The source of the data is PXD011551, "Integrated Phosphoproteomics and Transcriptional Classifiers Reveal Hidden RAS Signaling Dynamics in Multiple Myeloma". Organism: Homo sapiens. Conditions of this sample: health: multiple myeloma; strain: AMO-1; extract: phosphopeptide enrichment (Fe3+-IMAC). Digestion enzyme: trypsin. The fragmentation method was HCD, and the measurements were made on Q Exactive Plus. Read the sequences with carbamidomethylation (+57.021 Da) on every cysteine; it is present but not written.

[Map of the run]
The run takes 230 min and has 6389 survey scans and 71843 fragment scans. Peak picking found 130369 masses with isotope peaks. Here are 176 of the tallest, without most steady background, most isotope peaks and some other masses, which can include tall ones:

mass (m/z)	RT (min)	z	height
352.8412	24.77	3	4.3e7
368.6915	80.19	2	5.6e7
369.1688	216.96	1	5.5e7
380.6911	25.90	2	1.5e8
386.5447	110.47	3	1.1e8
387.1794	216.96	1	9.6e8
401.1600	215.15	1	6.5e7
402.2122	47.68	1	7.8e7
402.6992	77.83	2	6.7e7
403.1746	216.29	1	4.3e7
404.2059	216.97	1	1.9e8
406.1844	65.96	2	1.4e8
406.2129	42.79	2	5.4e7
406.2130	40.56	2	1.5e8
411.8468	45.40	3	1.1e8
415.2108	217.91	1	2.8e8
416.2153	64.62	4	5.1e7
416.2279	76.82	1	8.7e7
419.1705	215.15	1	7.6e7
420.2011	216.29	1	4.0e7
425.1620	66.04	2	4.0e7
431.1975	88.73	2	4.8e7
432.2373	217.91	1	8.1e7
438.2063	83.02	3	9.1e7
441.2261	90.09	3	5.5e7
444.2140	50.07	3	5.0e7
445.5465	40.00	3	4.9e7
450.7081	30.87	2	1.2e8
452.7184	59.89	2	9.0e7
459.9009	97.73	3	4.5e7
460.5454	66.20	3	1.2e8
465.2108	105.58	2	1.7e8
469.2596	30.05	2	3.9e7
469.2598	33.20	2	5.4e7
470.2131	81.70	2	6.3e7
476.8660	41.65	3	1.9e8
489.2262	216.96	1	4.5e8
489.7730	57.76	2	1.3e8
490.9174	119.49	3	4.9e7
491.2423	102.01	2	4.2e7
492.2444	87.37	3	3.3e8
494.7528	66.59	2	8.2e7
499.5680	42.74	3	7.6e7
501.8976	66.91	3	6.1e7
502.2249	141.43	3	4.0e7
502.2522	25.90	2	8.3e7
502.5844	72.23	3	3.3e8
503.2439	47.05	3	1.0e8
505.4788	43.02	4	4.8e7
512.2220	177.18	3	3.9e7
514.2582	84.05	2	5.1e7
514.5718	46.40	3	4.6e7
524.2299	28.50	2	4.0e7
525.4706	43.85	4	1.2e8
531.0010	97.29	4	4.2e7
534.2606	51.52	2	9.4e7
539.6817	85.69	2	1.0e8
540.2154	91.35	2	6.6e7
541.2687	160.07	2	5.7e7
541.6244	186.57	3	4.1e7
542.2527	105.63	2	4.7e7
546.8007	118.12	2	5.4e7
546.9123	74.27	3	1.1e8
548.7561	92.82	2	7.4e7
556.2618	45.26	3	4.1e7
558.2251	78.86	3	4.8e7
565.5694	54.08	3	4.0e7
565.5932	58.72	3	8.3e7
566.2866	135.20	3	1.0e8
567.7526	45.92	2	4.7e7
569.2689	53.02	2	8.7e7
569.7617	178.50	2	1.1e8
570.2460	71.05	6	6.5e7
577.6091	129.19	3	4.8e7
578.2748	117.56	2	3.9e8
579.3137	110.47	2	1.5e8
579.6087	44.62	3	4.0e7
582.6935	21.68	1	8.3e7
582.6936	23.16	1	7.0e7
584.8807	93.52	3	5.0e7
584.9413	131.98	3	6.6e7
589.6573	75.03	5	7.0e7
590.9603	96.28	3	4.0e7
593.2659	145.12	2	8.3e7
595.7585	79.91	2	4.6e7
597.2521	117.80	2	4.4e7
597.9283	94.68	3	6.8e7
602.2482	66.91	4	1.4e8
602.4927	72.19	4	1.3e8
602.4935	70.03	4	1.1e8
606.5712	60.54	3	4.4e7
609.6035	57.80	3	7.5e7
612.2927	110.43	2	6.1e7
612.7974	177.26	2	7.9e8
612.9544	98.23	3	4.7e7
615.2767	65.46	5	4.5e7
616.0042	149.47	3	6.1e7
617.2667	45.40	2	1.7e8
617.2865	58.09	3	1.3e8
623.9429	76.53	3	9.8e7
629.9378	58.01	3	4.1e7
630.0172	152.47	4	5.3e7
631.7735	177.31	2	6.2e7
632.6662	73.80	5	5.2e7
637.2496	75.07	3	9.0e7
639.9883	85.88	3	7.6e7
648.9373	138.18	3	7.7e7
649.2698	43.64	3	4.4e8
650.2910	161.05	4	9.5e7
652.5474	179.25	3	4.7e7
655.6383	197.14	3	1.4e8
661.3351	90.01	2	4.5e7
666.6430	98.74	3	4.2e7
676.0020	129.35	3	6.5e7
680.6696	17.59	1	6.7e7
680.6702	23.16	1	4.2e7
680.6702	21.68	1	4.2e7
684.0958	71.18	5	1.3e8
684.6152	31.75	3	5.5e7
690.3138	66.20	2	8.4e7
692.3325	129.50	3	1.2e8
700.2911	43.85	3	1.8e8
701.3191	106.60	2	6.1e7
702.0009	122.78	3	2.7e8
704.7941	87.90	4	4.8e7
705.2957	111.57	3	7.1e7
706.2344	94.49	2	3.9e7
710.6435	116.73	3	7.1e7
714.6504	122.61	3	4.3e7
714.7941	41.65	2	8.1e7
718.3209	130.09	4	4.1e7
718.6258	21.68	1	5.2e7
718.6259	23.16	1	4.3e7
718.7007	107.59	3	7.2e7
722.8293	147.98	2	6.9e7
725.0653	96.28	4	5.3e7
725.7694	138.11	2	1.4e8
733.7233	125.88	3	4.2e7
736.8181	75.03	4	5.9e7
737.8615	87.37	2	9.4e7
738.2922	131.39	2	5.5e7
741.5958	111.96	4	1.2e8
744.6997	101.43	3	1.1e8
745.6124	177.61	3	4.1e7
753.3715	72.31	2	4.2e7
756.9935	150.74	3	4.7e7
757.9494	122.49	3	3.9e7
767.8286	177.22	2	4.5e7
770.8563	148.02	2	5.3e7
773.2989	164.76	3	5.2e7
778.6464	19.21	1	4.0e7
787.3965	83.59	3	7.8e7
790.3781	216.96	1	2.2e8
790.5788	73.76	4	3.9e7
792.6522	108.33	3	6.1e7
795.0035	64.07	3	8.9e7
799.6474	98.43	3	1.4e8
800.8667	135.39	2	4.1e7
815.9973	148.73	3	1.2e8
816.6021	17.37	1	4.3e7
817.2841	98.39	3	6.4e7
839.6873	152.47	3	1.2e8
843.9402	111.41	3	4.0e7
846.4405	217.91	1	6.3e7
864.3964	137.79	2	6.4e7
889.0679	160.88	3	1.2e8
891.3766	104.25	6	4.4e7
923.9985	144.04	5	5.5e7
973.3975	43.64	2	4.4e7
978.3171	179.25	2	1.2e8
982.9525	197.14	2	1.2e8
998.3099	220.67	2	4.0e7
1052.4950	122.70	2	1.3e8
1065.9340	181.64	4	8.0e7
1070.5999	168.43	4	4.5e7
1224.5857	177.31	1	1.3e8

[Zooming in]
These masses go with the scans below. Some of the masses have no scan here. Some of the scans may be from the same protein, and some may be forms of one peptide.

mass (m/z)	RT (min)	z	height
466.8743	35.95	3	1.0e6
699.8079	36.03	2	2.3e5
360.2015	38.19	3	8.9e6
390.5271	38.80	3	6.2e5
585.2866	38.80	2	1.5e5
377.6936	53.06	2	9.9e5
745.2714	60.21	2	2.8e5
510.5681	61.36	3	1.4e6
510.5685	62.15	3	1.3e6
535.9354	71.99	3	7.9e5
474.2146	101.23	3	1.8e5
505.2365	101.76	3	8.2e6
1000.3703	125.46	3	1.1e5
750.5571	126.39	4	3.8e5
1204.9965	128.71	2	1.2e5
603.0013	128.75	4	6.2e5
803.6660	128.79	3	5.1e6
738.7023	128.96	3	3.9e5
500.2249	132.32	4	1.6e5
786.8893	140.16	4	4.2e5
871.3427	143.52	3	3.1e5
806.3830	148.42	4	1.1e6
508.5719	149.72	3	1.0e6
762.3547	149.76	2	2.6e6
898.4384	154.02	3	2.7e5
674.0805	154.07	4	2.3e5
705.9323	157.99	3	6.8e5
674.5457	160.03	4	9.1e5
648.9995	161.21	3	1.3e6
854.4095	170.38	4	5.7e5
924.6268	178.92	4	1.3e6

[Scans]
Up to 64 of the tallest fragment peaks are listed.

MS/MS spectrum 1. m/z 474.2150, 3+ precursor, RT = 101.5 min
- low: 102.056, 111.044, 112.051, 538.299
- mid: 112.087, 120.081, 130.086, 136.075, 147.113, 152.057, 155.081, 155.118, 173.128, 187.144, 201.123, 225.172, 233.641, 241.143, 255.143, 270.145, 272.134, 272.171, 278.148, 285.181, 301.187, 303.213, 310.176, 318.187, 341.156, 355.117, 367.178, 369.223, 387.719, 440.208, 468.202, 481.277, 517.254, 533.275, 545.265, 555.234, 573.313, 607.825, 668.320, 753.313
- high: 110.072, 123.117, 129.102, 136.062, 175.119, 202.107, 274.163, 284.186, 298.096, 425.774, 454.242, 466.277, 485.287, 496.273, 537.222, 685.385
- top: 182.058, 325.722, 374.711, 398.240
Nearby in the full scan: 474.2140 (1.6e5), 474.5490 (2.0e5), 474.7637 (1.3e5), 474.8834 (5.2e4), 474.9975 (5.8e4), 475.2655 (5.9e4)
Interpretation: HCGLSLSST(ph)PPGK (prob. 0.50) / HCGLSLS(ph)STPPGK (prob. 0.35) / HCGLSLSS(ph)TPPGK (prob. 0.15)
Protein: Centromere protein U (CENPU, Q71F23)
Fragment assignments for the leading candidate: 110.072 [immonium H] | 129.102 [y1-18] | 130.086 [y1-17] | 147.113 [y1] | 241.143 [y5-98^2] | 298.096 [b2] | 301.187 [y3] | 355.117 [b3] | 398.240 [y4] | 440.208 [a4] | 468.202 [b4] | 481.277 [y5-98] | 537.222 [b5-18] | 555.234 [b5] | 668.320 [b6] | 753.313 [y7]

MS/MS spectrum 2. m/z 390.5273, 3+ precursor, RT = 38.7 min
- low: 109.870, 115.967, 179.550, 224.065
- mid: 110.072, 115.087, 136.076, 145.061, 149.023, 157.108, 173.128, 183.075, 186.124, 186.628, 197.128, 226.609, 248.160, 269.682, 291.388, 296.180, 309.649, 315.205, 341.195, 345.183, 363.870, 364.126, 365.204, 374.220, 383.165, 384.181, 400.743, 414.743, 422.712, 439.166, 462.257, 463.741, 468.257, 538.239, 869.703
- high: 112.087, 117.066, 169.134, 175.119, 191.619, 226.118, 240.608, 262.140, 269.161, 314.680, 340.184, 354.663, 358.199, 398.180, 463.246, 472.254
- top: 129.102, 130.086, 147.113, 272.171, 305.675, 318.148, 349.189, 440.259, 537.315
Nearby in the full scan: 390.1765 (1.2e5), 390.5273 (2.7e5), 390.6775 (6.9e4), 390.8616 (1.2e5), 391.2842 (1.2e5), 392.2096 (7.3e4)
Interpretation: RRS(ph)LDSIDK (prob. 0.95)
Protein: Protein furry homolog-like (FRYL, O94915) (or a close relative)
Fragment assignments: 112.087 [immonium R-17] | 129.102 [y1-18] | 130.086 [y1-17] | 147.113 [y1] | 157.108 [b2^2] | 191.619 [b3-98^2] | 240.608 [b3^2] | 248.160 [b4-98^2] | 262.140 [y2] | 296.180 [b2-17] | 305.675 [b5-98^2] | 349.189 [b6-98^2] | 354.663 [b5^2] | 358.199 [y3-17] | 398.180 [b6^2] | 462.257 [y4] | 463.246 [b8-98^2]

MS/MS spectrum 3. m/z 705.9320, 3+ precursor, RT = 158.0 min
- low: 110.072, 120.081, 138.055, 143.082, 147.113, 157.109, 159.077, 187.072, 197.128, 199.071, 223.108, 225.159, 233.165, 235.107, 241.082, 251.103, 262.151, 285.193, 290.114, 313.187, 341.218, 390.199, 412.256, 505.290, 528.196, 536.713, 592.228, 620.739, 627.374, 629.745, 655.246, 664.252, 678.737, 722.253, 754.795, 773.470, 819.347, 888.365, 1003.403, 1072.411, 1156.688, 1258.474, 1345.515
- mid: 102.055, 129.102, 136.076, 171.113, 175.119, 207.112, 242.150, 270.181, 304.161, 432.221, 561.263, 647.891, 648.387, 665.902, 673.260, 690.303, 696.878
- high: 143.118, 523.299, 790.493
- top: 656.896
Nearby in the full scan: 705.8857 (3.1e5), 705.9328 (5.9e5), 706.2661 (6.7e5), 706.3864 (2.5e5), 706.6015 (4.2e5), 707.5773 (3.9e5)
Interpretation: GLVAAYSGES(ph)DS(ph)EEEQER (prob. 0.60) / GLVAAYS(ph)GESDS(ph)EEEQER (prob. 0.30) / GLVAAYS(ph)GES(ph)DSEEEQER (prob. 0.05)
Protein: RNA-binding protein 10 (RBM10, P98175)
Fragment assignments for the leading candidate: 102.055 [immonium E] | 136.076 [immonium Y] | 143.118 [a2] | 157.109 [y1-18] | 171.113 [b2] | 175.119 [y1] | 242.150 [internal VAA] | 270.181 [b3] | 304.161 [y2] | 341.218 [b4] | 412.256 [b5] | 432.221 [y3] | 561.263 [y4] | 678.737 [y11-98^2] | 690.303 [y5] | 722.253 [y12-98^2] | 819.347 [y6] | 888.365 [y7-98] | 1003.403 [y8-98]

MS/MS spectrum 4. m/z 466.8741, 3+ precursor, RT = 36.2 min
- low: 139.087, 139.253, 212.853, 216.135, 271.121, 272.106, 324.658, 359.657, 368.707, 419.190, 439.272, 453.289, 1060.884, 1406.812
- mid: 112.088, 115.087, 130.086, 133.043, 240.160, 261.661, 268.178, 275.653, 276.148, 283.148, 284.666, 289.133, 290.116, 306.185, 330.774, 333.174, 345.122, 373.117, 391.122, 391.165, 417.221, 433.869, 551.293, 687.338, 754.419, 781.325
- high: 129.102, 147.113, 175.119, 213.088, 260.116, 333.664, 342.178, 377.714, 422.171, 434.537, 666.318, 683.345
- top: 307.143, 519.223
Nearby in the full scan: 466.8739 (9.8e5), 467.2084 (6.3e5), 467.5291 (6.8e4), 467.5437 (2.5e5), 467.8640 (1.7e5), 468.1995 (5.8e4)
Interpretation: KRVS(ph)DDVPDCK (prob. 0.99)
Protein: Integrator complex subunit 9 (INTS9, Q9NV88)
Fragment assignments: 112.088 [immonium R-17] | 129.102 [y1-18] | 130.086 [y1-17] | 133.043 [immonium C(cam)] | 147.113 [y1] | 213.088 [internal PD] | 260.116 [y4^2] | 268.178 [b2-17] | 284.666 [b5-98^2] | 289.133 [y2-18] | 290.116 [y2-17] | 307.143 [y2] | 342.178 [b6-98^2] | 373.117 [internal PDC] | 391.165 [b6^2] | 422.171 [y3] | 453.289 [b4-98] | 519.223 [y4] | 683.345 [b6-98] | 781.325 [b6]

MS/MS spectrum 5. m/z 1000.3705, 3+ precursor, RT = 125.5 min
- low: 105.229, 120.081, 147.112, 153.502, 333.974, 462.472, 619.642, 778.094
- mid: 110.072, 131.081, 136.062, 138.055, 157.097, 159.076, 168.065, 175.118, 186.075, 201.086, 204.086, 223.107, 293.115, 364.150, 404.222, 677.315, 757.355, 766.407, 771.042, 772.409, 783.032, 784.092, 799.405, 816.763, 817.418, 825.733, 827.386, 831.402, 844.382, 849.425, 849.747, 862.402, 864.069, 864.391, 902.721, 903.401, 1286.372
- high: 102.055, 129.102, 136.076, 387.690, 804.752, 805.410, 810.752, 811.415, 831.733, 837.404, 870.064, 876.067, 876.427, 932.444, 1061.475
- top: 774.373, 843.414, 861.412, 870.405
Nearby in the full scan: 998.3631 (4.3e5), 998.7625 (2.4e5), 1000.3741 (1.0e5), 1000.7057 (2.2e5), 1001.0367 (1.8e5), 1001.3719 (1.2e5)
Interpretation: HDY(ph)DDSSEEQSAEDSYEASPGSETQR (prob. 0.35) / HDYDDS(ph)SEEQSAEDSYEASPGSETQR (prob. 0.25) / HDYDDSS(ph)EEQSAEDSYEASPGSETQR (prob. 0.20) / HDYDDSSEEQSAEDSY(ph)EASPGSETQR (prob. 0.05)
Protein: RNA-binding protein 10 (RBM10, P98175)
Fragment assignments for the leading candidate: 102.055 [immonium E] | 110.072 [immonium H] | 136.076 [immonium Y] | 175.118 [y1] | 364.150 [internal YEA] | 387.690 [y7^2] | 404.222 [y3] | 677.315 [y6] | 757.355 [y7-17] | 774.373 [y7] | 844.382 [y8-17] | 861.412 [y8] | 932.444 [y9] | 1061.475 [y10] | 1286.372 [b10]

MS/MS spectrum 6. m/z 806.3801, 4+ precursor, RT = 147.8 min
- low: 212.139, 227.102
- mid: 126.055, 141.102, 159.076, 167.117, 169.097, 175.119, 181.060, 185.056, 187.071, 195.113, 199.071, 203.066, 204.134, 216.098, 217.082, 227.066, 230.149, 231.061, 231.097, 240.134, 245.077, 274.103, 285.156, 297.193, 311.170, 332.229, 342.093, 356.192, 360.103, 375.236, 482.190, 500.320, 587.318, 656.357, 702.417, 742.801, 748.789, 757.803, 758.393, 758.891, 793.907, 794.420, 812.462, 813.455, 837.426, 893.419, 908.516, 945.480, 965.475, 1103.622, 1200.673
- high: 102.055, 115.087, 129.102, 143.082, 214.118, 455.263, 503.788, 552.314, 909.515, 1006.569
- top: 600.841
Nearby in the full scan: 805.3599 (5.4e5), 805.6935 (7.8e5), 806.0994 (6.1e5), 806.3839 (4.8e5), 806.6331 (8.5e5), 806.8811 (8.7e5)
Interpretation: TKSKGSLEIT(ph)ES(ph)QSADAEPPPPPKPDLSR (prob. 0.15) / TKSKGS(ph)LEITES(ph)QSADAEPPPPPKPDLSR (prob. 0.10) / TKS(ph)KGSLEITES(ph)QSADAEPPPPPKPDLSR (prob. 0.10) / TKSKGS(ph)LEIT(ph)ESQSADAEPPPPPKPDLSR (prob. 0.10)
Protein: Palmitoyltransferase ZDHHC5 (ZDHHC5, Q9C0B5), if the peptide is right
Fragment assignments for the leading candidate: 102.055 [immonium E] | 159.076 [internal SA] | 167.117 [internal PP-28] | 175.119 [y1] | 187.071 [internal AD] | 195.113 [internal PP] | 212.139 [b2-18] | 216.098 [internal QS] | 227.102 [internal EP] | 230.149 [b2] | 274.103 [internal SAD] | 285.156 [y5-18^2] | 375.236 [y3] | 455.263 [y8^2] | 503.788 [y9^2] | 552.314 [y10^2] | 587.318 [y5] | 600.841 [y11^2] | 656.357 [y12-18^2] | 702.417 [b7] | 758.393 [y14^2] | 758.891 [y14^2+i] | 793.907 [y15^2] | 812.462 [y7] | 813.455 [b8-18] | 837.426 [y16^2] | 909.515 [y8] | 1006.569 [y9] | 1103.622 [y10] | 1200.673 [y11]

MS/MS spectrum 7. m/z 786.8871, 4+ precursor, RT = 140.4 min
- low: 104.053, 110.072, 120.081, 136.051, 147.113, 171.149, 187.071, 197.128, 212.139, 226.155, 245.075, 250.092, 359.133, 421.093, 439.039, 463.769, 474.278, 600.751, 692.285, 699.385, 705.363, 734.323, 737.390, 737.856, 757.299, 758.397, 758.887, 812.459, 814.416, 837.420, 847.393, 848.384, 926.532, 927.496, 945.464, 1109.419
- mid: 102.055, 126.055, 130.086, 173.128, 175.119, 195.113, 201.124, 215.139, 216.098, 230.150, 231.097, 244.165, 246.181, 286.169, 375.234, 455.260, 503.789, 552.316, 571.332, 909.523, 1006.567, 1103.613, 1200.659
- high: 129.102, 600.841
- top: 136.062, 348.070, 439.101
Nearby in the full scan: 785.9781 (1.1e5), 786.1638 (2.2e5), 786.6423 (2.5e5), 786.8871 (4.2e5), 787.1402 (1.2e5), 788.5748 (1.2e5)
Interpretation: TKS(ph)KGSLEITESQ(deam)SADAEPPPPPKPDLSR selected as M+1 (prob. 0.55) / TKS(ph)KGSLEITESQSADAEPPPPPKPDLSR selected as M+2 (prob. 0.15) / TKSKGS(ph)LEITESQSADAEPPPPPKPDLSR selected as M+2 (prob. 0.15)
Protein: Palmitoyltransferase ZDHHC5 (ZDHHC5, Q9C0B5)
Fragment assignments for the leading candidate: 102.055 [immonium E] | 175.119 [y1] | 212.139 [b2-18] | 230.150 [b2] | 286.169 [b6-98^2] | 375.234 [y3] | 455.260 [y8^2] | 463.769 [b9-98^2] | 503.789 [y9^2] | 552.316 [y10^2] | 600.841 [y11^2] | 758.397 [y14^2] | 812.459 [y7] | 837.420 [y16^2] | 909.523 [y8] | 926.532 [b9-98] | 945.464 [y18^2] | 1006.567 [y9] | 1103.613 [y10] | 1200.659 [y11]

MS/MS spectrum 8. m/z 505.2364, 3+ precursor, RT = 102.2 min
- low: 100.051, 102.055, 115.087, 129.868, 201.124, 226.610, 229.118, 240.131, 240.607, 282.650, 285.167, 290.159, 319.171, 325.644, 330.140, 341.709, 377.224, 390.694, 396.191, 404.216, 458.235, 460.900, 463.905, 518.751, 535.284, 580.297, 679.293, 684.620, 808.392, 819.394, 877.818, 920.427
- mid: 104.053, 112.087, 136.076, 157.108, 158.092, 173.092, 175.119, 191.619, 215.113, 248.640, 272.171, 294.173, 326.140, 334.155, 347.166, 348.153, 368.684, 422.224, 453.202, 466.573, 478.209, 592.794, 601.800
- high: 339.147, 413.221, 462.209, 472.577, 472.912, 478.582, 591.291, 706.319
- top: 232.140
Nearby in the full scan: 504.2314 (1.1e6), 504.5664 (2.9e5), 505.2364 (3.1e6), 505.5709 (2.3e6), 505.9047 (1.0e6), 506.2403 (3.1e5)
Interpretation: RRS(ph)NTLDIMDGR (prob. 0.98)
Protein: Protein furry homolog-like (FRYL, O94915)
Fragment assignments: 104.053 [immonium M] | 112.087 [immonium R-17] | 157.108 [b2^2] | 158.092 [y1-17] | 175.119 [y1] | 191.619 [b3-98^2] | 201.124 [internal LD-28] | 215.113 [y2-17] | 229.118 [internal LD] | 232.140 [y2] | 240.607 [b3^2] | 248.640 [b4-98^2] | 330.140 [y3-17] | 339.147 [b5-18^2] | 347.166 [y3] | 348.153 [b5^2] | 413.221 [b7-98^2] | 453.202 [b7-18^2] | 462.209 [b7^2] | 472.577 [prec-98^3] | 472.912 [prec-98^3+i] | 478.209 [y4] | 518.751 [b8^2] | 535.284 [b9-98^2] | 591.291 [y5] | 592.794 [b10-98^2] | 679.293 [y11^2] | 706.319 [y6] | 808.392 [b6] | 819.394 [y7]

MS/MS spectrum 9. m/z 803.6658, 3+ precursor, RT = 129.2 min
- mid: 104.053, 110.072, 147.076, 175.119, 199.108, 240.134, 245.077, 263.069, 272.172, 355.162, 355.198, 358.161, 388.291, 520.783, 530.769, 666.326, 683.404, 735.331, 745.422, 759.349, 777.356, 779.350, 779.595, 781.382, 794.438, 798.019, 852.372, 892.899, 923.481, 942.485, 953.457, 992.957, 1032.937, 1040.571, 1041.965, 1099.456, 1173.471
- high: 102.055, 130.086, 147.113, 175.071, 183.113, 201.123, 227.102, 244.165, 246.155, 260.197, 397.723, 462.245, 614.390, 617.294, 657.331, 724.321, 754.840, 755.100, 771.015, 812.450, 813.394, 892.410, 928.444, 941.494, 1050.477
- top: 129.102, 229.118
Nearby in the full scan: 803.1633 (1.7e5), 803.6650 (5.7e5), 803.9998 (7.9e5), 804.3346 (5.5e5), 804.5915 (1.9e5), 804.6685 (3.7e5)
Interpretation: IDENS(ph)DKEMEVEES(ph)PEKIK (prob. 0.99)
Protein: Formin-binding protein 4 (FNBP4, Q8N3X1)
Fragment assignments: 102.055 [immonium E] | 104.053 [immonium M] | 129.102 [y1-18] | 130.086 [y1-17] | 147.113 [y1] | 201.123 [a2] | 229.118 [b2] | 260.197 [y2] | 355.198 [internal PEK] | 358.161 [b3] | 388.291 [y3] | 520.783 [y9-98^2] | 614.390 [y5] | 683.404 [y6-98] | 781.382 [y6] | 812.450 [y7-98] | 892.410 [y7-18] | 941.494 [y8-98] | 1040.571 [y9-98] | 1099.456 [y18-98^2] | 1173.471 [b10-98]

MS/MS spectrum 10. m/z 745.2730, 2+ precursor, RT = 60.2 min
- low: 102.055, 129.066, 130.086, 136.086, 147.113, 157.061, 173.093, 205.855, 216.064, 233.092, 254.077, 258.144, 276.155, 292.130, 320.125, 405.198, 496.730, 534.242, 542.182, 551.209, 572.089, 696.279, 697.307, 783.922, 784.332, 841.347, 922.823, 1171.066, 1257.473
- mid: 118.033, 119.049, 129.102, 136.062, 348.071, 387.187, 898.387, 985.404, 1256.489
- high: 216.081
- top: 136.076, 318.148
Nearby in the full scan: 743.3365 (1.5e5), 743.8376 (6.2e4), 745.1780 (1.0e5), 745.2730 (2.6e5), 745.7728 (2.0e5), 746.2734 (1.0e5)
Interpretation: YS(ph)SSSGGSYEEEK (prob. 0.55) / YSS(ph)SSGGSYEEEK (prob. 0.25) / YSSS(ph)SGGSYEEEK (prob. 0.15)
Protein: Protein furry homolog-like (FRYL, O94915)
Fragment assignments for the leading candidate: 102.055 [immonium E] | 129.102 [y1-18] | 130.086 [y1-17] | 136.076 [immonium Y] | 147.113 [y1] | 233.092 [b2-98] | 258.144 [y2-18] | 276.155 [y2] | 320.125 [b3-98] | 387.187 [y3-18] | 405.198 [y3] | 534.242 [y4] | 551.209 [b6-98] | 696.279 [prec-98^2] | 697.307 [y5] | 784.332 [y6] | 841.347 [y7] | 898.387 [y8] | 985.404 [y9]

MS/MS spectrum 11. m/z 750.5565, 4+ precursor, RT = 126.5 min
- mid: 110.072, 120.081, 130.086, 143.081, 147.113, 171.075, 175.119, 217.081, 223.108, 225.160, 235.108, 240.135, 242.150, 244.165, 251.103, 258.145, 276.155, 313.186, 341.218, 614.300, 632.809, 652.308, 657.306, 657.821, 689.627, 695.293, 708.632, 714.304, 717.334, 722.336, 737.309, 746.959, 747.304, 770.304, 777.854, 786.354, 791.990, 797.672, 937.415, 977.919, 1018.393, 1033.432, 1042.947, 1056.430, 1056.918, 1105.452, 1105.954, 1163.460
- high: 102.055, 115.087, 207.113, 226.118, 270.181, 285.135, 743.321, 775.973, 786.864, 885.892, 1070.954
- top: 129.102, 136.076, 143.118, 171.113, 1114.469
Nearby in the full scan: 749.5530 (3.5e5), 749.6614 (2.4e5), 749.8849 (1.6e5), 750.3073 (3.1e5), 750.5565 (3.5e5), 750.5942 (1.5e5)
Interpretation: GLVAAYS(ph)GESDS(ph)EEEQERGGPEREEK selected as M+1 (prob. 0.45) / GLVAAYSGES(ph)DS(ph)EEEQERGGPEREEK selected as M+1 (prob. 0.30) / GLVAAYS(ph)GES(ph)DSEEEQERGGPEREEK selected as M+1 (prob. 0.10)
Protein: RNA-binding protein 10 (RBM10, P98175)
Fragment assignments for the leading candidate: 102.055 [immonium E] | 129.102 [y1-18] | 130.086 [y1-17] | 136.076 [immonium Y] | 143.118 [a2] | 147.113 [y1] | 171.113 [b2] | 242.150 [internal VAA] | 258.145 [y2-18] | 270.181 [b3] | 276.155 [y2] | 341.218 [b4] | 657.821 [y11^2] | 777.854 [y13-18^2] | 786.864 [y13^2] | 885.892 [y15-98^2] | 1105.954 [b21-98^2] | 1163.460 [y20-98^2]

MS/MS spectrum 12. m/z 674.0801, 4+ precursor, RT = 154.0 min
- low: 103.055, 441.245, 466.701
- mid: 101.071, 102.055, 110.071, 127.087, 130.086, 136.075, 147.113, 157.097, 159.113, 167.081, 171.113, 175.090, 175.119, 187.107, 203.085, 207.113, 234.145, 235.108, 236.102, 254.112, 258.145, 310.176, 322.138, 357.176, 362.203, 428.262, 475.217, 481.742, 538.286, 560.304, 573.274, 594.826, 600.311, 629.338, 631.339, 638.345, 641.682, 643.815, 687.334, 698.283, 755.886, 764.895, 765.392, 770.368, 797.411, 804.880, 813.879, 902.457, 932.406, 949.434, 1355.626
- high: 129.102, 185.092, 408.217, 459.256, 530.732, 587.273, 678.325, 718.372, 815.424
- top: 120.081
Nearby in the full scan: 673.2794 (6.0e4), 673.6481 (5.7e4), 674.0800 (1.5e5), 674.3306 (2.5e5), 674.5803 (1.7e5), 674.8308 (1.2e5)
Interpretation: SVS(ph)TRSPHQLLSPSSFSPSATPSQK (prob. 0.45) / SVSTRS(ph)PHQLLSPSSFSPSATPSQK (prob. 0.35) / SVST(ph)RSPHQLLSPSSFSPSATPSQK (prob. 0.15)
Protein: DNA polymerase alpha subunit B (POLA2, Q14181)
Fragment assignments for the leading candidate: 101.071 [immonium Q] | 110.071 [immonium H] | 120.081 [immonium F] | 129.102 [y1-18] | 130.086 [y1-17] | 147.113 [y1] | 157.097 [internal SP-28] | 159.113 [a2] | 167.081 [internal SP-18] | 185.092 [internal SP] | 187.107 [b2] | 207.113 [internal SF-28] | 235.108 [internal SF] | 258.145 [y2-17] | 322.138 [internal SSF] | 357.176 [b4-98] | 362.203 [y3] | 408.217 [y8^2] | 441.245 [y4-18] | 459.256 [y4] | 466.701 [b8^2] | 481.742 [b9-98^2] | 530.732 [b9^2] | 538.286 [b10-98^2] | 560.304 [y5] | 587.273 [b10^2] | 594.826 [b11-98^2] | 600.311 [b6-98] | 631.339 [y6] | 638.345 [b12-98^2] | 643.815 [b11^2] | 678.325 [b12-18^2] | 687.334 [b12^2] | 698.283 [b6] | 718.372 [y7] | 770.368 [b14-18^2] | 797.411 [y8-18] | 813.879 [b15-18^2] | 815.424 [y8] | 902.457 [y9] | 932.406 [b8]

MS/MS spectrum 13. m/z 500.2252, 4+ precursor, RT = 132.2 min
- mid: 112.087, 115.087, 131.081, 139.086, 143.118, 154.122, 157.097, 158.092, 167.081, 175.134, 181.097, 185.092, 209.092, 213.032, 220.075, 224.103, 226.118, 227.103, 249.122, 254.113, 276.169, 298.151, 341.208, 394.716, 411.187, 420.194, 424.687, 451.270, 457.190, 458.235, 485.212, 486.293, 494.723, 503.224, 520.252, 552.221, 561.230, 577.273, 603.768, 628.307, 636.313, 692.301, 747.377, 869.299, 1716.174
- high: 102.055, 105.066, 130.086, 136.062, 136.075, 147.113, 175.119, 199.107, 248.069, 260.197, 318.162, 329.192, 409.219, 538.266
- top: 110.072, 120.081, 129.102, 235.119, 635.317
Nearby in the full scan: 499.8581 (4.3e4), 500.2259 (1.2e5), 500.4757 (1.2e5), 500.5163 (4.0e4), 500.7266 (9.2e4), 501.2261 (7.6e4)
Interpretation: HPSYRS(ph)EPSLEPESFR (prob. 0.75) / HPS(ph)YRSEPSLEPESFR (prob. 0.20)
Protein: Palmitoyltransferase ZDHHC5 (ZDHHC5, Q9C0B5)
Fragment assignments for the leading candidate: 102.055 [immonium E] | 110.072 [immonium H] | 112.087 [immonium R-17] | 120.081 [immonium F] | 136.075 [immonium Y] | 157.097 [internal PS-28] | 158.092 [y1-17] | 167.081 [internal PS-18] | 175.119 [y1] | 185.092 [internal PS] | 199.107 [internal EP-28] | 209.092 [internal EP-18] | 227.103 [internal EP] | 235.119 [b2] | 318.162 [y5^2] | 409.219 [y3] | 420.194 [b7-98^2] | 485.212 [b4] | 520.252 [y4-18] | 538.266 [y4] | 552.221 [b9-18^2] | 561.230 [b9^2] | 635.317 [y5]

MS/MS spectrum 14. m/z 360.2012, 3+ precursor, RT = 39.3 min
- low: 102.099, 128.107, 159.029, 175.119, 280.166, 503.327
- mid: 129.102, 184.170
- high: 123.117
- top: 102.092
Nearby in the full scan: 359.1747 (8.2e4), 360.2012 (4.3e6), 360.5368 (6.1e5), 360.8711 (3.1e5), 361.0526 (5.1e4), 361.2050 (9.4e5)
Interpretation: none found

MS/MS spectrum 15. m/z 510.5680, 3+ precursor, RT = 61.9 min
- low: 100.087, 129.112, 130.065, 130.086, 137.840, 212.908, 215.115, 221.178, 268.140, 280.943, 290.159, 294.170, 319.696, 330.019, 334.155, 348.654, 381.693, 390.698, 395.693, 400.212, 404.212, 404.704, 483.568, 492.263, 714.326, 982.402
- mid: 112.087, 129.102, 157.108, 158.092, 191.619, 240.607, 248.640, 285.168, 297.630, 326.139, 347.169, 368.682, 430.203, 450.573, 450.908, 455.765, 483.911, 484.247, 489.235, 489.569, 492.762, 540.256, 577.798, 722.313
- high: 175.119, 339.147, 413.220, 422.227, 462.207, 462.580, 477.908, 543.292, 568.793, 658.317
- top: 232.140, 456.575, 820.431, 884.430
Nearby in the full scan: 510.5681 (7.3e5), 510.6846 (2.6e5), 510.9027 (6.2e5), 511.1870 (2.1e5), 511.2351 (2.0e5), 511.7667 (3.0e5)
Relative to scan 8, the neutral mass is about 15.99 Da heavier. Shared peaks include that scan's b2^2, b3^2, b7^2, y1, y2 and y3. Moved by the same mass: scan 8's y6 to 722.313.
Interpretation: RRS(ph)NTLDIM(ox)DGR (prob. 0.99)
Protein: Protein furry homolog-like (FRYL, O94915)
Fragment assignments: 112.087 [immonium R-17] | 129.112 [a1] | 157.108 [b2^2] | 158.092 [y1-17] | 175.119 [y1] | 191.619 [b3-98^2] | 215.115 [y2-17] | 232.140 [y2] | 240.607 [b3^2] | 248.640 [b4-98^2] | 297.630 [b4^2] | 339.147 [b5-18^2] | 347.169 [y3] | 395.693 [b6-18^2] | 413.220 [b7-98^2] | 430.203 [y4-64] | 462.207 [b7^2] | 477.908 [prec-98^3] | 489.235 [prec-64^3] | 489.569 [prec-64^3+i] | 543.292 [y5-64] | 658.317 [y6-64] | 722.313 [y6]

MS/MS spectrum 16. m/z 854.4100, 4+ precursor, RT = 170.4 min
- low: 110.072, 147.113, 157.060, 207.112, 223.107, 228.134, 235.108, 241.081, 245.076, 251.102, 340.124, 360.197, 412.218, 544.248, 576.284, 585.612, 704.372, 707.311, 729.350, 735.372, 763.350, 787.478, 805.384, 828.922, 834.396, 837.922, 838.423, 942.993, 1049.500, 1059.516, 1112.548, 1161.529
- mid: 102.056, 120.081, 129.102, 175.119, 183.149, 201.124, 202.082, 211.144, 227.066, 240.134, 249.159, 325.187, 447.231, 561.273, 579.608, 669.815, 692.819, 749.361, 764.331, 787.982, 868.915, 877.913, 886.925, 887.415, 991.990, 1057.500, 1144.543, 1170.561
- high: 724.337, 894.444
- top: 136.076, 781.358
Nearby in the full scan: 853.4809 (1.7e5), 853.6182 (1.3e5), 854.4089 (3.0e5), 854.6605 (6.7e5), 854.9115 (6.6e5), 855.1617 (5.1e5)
Interpretation: YAANRKS(ph)TGQLNLSTSPINSSSYLGYNSNAR (prob. 0.65) / YAANRKST(ph)GQLNLSTSPINSSSYLGYNSNAR (prob. 0.30)
Protein: Protein furry homolog-like (FRYL, O94915)
Fragment assignments for the leading candidate: 136.076 [immonium Y] | 175.119 [y1] | 183.149 [internal PI-28] | 201.124 [internal LS] | 202.082 [internal NS] | 207.112 [a2] | 211.144 [internal PI] | 223.107 [internal SY-28] | 228.134 [internal LN] | 235.108 [b2] | 251.102 [internal SY] | 325.187 [internal PIN] | 360.197 [y3] | 412.218 [internal SPIN] | 447.231 [y4] | 544.248 [y5-17] | 561.273 [y5] | 576.284 [b5] | 692.819 [b12^2] | 704.372 [b6] | 707.311 [y6-17] | 724.337 [y6] | 749.361 [b13^2] | 763.350 [y7-18] | 764.331 [y7-17] | 781.358 [y7] | 834.396 [b15-18^2] | 837.922 [b16-98^2] | 838.423 [b16-98^2+i] | 877.913 [b16-18^2] | 886.925 [b16^2] | 894.444 [y8] | 942.993 [b18-98^2] | 991.990 [b18^2] | 1057.500 [y9] | 1059.516 [b10-98] | 1144.543 [y10] | 1170.561 [b22-18^2]

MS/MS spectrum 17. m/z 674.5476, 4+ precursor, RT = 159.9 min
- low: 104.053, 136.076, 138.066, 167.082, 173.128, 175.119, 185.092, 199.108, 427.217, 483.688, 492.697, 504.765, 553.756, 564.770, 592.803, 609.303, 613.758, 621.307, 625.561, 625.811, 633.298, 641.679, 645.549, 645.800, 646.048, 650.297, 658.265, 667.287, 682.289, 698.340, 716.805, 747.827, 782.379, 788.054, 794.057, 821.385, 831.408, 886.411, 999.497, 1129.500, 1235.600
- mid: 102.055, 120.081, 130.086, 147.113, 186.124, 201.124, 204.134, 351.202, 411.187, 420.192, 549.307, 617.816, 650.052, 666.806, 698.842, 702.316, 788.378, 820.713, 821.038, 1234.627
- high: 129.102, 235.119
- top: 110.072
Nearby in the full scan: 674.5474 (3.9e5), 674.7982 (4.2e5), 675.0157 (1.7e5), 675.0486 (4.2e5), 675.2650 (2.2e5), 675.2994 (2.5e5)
Interpretation: HPSYRS(ph)EPSLEPESFRS(ph)PTFGK (prob. 0.35) / HPS(ph)YRSEPSLEPESFRS(ph)PTFGK (prob. 0.25) / HPSYRS(ph)EPSLEPES(ph)FRSPTFGK (prob. 0.15) / HPS(ph)YRSEPSLEPES(ph)FRSPTFGK (prob. 0.10)
Protein: Palmitoyltransferase ZDHHC5 (ZDHHC5, Q9C0B5)
Fragment assignments for the leading candidate: 102.055 [immonium E] | 110.072 [immonium H] | 120.081 [immonium F] | 129.102 [y1-18] | 130.086 [y1-17] | 136.076 [immonium Y] | 147.113 [y1] | 167.082 [internal PS-18] | 173.128 [internal SL-28] | 185.092 [internal PS] | 186.124 [y2-18] | 199.108 [internal PT] | 201.124 [internal SL] | 204.134 [y2] | 235.119 [b2] | 351.202 [y3] | 420.192 [b7-98^2] | 427.217 [internal EPSL] | 504.765 [y9-98^2] | 549.307 [y5] | 553.756 [y9^2] | 617.816 [y11-98^2] | 633.298 [b11-98^2] | 650.052 [prec-98^4] | 650.297 [prec-98^4+i] | 666.806 [y11^2] | 682.289 [b11^2] | 1234.627 [y11-98]

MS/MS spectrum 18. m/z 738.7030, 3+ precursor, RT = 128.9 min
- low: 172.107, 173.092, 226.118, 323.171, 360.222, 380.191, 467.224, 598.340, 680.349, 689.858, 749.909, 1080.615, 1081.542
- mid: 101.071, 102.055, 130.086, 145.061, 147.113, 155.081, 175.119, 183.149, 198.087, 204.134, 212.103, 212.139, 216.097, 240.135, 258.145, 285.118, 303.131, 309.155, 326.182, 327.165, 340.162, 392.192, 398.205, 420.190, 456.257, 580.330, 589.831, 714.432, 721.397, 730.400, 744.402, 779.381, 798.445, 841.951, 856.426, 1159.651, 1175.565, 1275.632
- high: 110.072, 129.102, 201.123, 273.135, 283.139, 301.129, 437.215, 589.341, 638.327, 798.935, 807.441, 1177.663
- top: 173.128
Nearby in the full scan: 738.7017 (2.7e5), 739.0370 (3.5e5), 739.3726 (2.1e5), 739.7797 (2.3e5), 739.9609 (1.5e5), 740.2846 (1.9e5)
Interpretation: SLGSASPGPGQPPLSS(ph)PTRGGVK (prob. 0.75) / SLGSASPGPGQPPLS(ph)SPTRGGVK (prob. 0.10)
Protein: Palmitoyltransferase ZDHHC5 (ZDHHC5, Q9C0B5)
Fragment assignments for the leading candidate: 101.071 [immonium Q] | 129.102 [y1-18] | 130.086 [y1-17] | 145.061 [internal GS] | 147.113 [y1] | 155.081 [internal PG] | 173.128 [a2] | 198.087 [internal GSA-18] | 201.123 [b2] | 212.103 [internal GPG] | 216.097 [internal GSA] | 226.118 [internal QP] | 240.135 [b3-18] | 258.145 [b3] | 283.139 [internal PGQ] | 303.131 [internal GSAS] | 309.155 [internal PGPG] | 323.171 [internal QPP] | 327.165 [b4-18] | 340.162 [internal GPGQ] | 360.222 [y4] | 380.191 [internal PGQP] | 398.205 [b5-18] | 437.215 [internal PGPGQ] | 589.341 [y12-98^2] | 638.327 [y12^2] | 714.432 [y7] | 730.400 [y15-98^2] | 779.381 [y15^2] | 807.441 [y17-98^2] | 856.426 [y17^2] | 1080.615 [y11-98] | 1081.542 [y10] | 1177.663 [y12-98] | 1275.632 [y12]

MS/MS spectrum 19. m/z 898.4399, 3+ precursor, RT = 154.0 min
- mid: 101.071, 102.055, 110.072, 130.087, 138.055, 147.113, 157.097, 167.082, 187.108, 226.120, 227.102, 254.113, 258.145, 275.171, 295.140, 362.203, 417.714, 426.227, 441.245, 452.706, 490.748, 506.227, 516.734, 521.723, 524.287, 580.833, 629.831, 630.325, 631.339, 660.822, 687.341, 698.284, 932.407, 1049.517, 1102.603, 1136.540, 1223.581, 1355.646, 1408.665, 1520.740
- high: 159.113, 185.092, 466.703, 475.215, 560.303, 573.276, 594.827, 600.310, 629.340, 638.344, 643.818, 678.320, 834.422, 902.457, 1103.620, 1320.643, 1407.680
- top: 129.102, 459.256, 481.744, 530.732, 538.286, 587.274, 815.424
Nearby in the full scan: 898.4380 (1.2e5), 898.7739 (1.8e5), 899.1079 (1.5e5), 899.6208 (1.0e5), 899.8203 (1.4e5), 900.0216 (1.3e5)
Interpretation: SVSTRS(ph)PHQLLSPSSFSPSATPSQK (prob. 0.45) / SVS(ph)TRSPHQLLSPSSFSPSATPSQK (prob. 0.30) / SVST(ph)RSPHQLLSPSSFSPSATPSQK (prob. 0.15)
Protein: DNA polymerase alpha subunit B (POLA2, Q14181)
Fragment assignments for the leading candidate: 101.071 [immonium Q] | 110.072 [immonium H] | 129.102 [y1-18] | 130.087 [y1-17] | 147.113 [y1] | 157.097 [internal SP-28] | 159.113 [a2] | 167.082 [internal SP-18] | 185.092 [internal SP] | 187.108 [b2] | 258.145 [y2-17] | 275.171 [y2] | 362.203 [y3] | 417.714 [b8-98^2] | 441.245 [y4-18] | 459.256 [y4] | 466.703 [b8^2] | 481.744 [b9-98^2] | 506.227 [internal PSSFS] | 521.723 [b9-18^2] | 530.732 [b9^2] | 538.286 [b10-98^2] | 560.303 [y5] | 587.274 [b10^2] | 594.827 [b11-98^2] | 600.310 [b6-98] | 631.339 [y6] | 638.344 [b12-98^2] | 643.818 [b11^2] | 660.822 [y13^2] | 678.320 [b12-18^2] | 698.284 [b6] | 815.424 [y8] | 834.422 [b8-98] | 902.457 [y9] | 932.407 [b8] | 1049.517 [y10] | 1223.581 [y12] | 1320.643 [y13] | 1355.646 [b12-18] | 1407.680 [y14]

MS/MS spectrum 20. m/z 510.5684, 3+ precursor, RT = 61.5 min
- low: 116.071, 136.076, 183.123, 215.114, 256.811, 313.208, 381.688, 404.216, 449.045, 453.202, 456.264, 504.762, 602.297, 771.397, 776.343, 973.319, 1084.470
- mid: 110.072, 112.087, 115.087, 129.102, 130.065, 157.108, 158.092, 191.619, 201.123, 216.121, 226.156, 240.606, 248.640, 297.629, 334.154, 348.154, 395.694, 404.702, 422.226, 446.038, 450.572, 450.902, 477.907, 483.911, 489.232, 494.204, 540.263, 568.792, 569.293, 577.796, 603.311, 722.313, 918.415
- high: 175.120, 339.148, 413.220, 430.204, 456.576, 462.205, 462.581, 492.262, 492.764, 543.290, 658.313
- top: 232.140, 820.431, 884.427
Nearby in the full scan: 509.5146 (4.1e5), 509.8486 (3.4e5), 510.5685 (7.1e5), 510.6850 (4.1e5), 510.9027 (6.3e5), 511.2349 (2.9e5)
Same precursor as scan 15 and at about the same time. Shared peaks include scan 15's b2^2, b3^2, b4^2, b7^2, y1, y2 and y6.
Interpretation: RRS(ph)NTLDIM(ox)DGR (prob. 0.99)
Protein: Protein furry homolog-like (FRYL, O94915)
Fragment assignments: 112.087 [immonium R-17] | 157.108 [b2^2] | 158.092 [y1-17] | 175.120 [y1] | 191.619 [b3-98^2] | 215.114 [y2-17] | 232.140 [y2] | 240.606 [b3^2] | 248.640 [b4-98^2] | 297.629 [b4^2] | 313.208 [b2] | 339.148 [b5-18^2] | 348.154 [b5^2] | 395.694 [b6-18^2] | 404.702 [b6^2] | 413.220 [b7-98^2] | 430.204 [y4-64] | 453.202 [b7-18^2] | 462.205 [b7^2] | 477.907 [prec-98^3] | 489.232 [prec-64^3] | 494.204 [y4] | 543.290 [b9-98^2] | 658.313 [y6-64] | 722.313 [y6] | 771.397 [y7-64]

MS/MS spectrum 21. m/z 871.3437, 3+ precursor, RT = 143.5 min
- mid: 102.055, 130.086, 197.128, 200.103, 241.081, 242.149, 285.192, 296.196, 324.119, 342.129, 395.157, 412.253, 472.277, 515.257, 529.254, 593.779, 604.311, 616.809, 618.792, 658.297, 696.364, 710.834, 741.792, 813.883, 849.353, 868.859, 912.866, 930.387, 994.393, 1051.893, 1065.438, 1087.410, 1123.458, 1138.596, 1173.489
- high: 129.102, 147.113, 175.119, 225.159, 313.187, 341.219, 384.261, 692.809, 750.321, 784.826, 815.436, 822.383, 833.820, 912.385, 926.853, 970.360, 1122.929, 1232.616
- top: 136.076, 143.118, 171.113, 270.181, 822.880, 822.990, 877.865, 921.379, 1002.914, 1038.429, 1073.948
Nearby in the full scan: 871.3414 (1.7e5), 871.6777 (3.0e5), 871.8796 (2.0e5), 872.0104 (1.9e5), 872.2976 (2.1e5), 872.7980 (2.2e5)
Interpretation: GLVAAYSGES(ph)DS(ph)EEEQERGGPER (prob. 0.98)
Protein: RNA-binding protein 10 (RBM10, P98175)
Fragment assignments: 102.055 [immonium E] | 136.076 [immonium Y] | 143.118 [a2] | 171.113 [b2] | 175.119 [y1] | 242.149 [internal VAA] | 270.181 [b3] | 341.219 [b4] | 384.261 [a5] | 412.253 [b5] | 515.257 [y5] | 529.254 [y9^2] | 593.779 [y10^2] | 658.297 [y11^2] | 692.809 [y12-98^2] | 741.792 [y12^2] | 750.321 [y13-98^2] | 833.820 [y14-98^2] | 926.853 [y16-98^2] | 970.360 [y17-98^2] | 1051.893 [y18-98^2] | 1087.410 [y19-98^2] | 1122.929 [y20-98^2]

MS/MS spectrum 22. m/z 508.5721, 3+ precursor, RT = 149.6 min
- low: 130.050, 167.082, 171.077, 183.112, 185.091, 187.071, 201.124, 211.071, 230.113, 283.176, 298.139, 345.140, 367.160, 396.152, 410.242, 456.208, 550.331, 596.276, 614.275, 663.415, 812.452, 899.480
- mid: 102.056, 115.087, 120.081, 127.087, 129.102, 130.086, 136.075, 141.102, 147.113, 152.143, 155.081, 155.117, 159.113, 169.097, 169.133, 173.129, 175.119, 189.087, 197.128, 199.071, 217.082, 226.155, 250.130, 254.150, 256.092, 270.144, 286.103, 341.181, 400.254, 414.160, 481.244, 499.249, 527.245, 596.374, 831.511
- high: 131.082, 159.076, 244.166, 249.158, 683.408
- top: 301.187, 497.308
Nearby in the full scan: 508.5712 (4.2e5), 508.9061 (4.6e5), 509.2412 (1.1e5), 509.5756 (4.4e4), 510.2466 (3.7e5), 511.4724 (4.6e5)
Interpretation: SAADS(ph)ISESVPVGPK (prob. 0.95)
Protein: Ubiquitin carboxyl-terminal hydrolase 5 (USP5, P45974)
Fragment assignments: 102.056 [immonium E] | 127.087 [internal GP-28] | 129.102 [y1-18] | 130.086 [y1-17] | 131.082 [a2] | 147.113 [y1] | 155.081 [internal GP] | 159.076 [b2] | 169.133 [internal VP-28] | 173.129 [internal IS-28] | 183.112 [internal IS-18] | 187.071 [internal AD] | 189.087 [internal SE-28] | 197.128 [internal VP] | 199.071 [internal SE-18] | 201.124 [internal IS] | 217.082 [internal SE] | 226.155 [y2-18] | 230.113 [b3] | 244.166 [y2] | 249.158 [y5^2] | 254.150 [internal PVG] | 283.176 [y3-18] | 301.187 [y3] | 345.140 [b4] | 400.254 [y4] | 414.160 [b5-98] | 497.308 [y5] | 527.245 [b6-98] | 596.374 [y6] | 614.275 [b7-98] | 683.408 [y7] | 812.452 [y8] | 899.480 [y9]

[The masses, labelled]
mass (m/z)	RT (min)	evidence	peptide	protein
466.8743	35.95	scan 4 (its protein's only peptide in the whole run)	KRVS(ph)DDVPDCK	INTS9 (rests on one peptide)
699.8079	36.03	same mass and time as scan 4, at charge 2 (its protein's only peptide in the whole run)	KRVS(ph)DDVPDCK	INTS9 (rests on one peptide)
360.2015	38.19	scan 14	unlabelled	-
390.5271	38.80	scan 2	RRS(ph)LDSIDK	FRYL (or a close relative)
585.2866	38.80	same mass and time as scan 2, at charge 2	RRS(ph)LDSIDK	FRYL (or a close relative)
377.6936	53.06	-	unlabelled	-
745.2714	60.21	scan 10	YS(ph)SSSGGSYEEEK (site uncertain)	FRYL
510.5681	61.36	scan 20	RRS(ph)NTLDIM(ox)DGR	FRYL
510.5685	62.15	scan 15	RRS(ph)NTLDIM(ox)DGR	FRYL
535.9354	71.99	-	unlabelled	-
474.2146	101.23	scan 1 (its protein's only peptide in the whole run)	HCGLSLSST(ph)PPGK (site uncertain)	CENPU (rests on one peptide)
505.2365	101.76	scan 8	RRS(ph)NTLDIMDGR	FRYL
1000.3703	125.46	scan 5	HDY(ph)DDSSEEQSAEDSYEASPGSETQR (site uncertain)	RBM10
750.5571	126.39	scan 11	GLVAAYS(ph)GESDS(ph)EEEQERGGPEREEK selected as M+1 (site uncertain)	RBM10
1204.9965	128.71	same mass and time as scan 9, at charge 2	IDENS(ph)DKEMEVEES(ph)PEKIK	FNBP4
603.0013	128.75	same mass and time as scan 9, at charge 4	IDENS(ph)DKEMEVEES(ph)PEKIK	FNBP4
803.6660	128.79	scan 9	IDENS(ph)DKEMEVEES(ph)PEKIK	FNBP4
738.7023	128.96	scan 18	SLGSASPGPGQPPLSS(ph)PTRGGVK (site uncertain)	ZDHHC5
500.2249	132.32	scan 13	HPSYRS(ph)EPSLEPESFR (site uncertain)	ZDHHC5
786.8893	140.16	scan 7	TKS(ph)KGSLEITESQ(deam)SADAEPPPPPKPDLSR selected as M+1 (modification uncertain)	ZDHHC5
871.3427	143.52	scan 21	GLVAAYSGES(ph)DS(ph)EEEQERGGPER	RBM10
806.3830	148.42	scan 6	TKSKGSLEIT(ph)ES(ph)QSADAEPPPPPKPDLSR (only a guess)	ZDHHC5, if the peptide is right
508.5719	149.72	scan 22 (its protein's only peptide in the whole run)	SAADS(ph)ISESVPVGPK	USP5 (rests on one peptide)
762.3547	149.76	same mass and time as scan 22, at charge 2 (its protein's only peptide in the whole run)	SAADS(ph)ISESVPVGPK	USP5 (rests on one peptide)
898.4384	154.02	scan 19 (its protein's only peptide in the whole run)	SVSTRS(ph)PHQLLSPSSFSPSATPSQK (site uncertain)	POLA2 (rests on one peptide)
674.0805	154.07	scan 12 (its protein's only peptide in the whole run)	SVS(ph)TRSPHQLLSPSSFSPSATPSQK (site uncertain)	POLA2 (rests on one peptide)
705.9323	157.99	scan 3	GLVAAYSGES(ph)DS(ph)EEEQER (site uncertain)	RBM10
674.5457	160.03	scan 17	HPSYRS(ph)EPSLEPESFRS(ph)PTFGK (site uncertain)	ZDHHC5
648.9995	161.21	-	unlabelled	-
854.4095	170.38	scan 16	YAANRKS(ph)TGQLNLSTSPINSSSYLGYNSNAR (site uncertain)	FRYL
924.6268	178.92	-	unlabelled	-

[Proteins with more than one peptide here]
- Scans 2, 8, 10, 15, 16 and 20: 4 peptides of Protein furry homolog-like (FRYL, O94915). These scans cover residues 1532-1544, 1908-1938, 1955-1966 and 2452-2460 of its 3013 residues. 1 of the peptides could also come from a close relative.
- Scans 3, 5, 11 and 21: 4 peptides of RNA-binding protein 10 (RBM10, P98175). These scans cover residues 55-80 and 727-752 of its 930 residues.
- Scans 7, 13, 17 and 18: 4 peptides of Palmitoyltransferase ZDHHC5 (ZDHHC5, Q9C0B5). These scans cover residues 294-322, 393-414 and 679-701 of its 715 residues. Scan 6 may belong here too.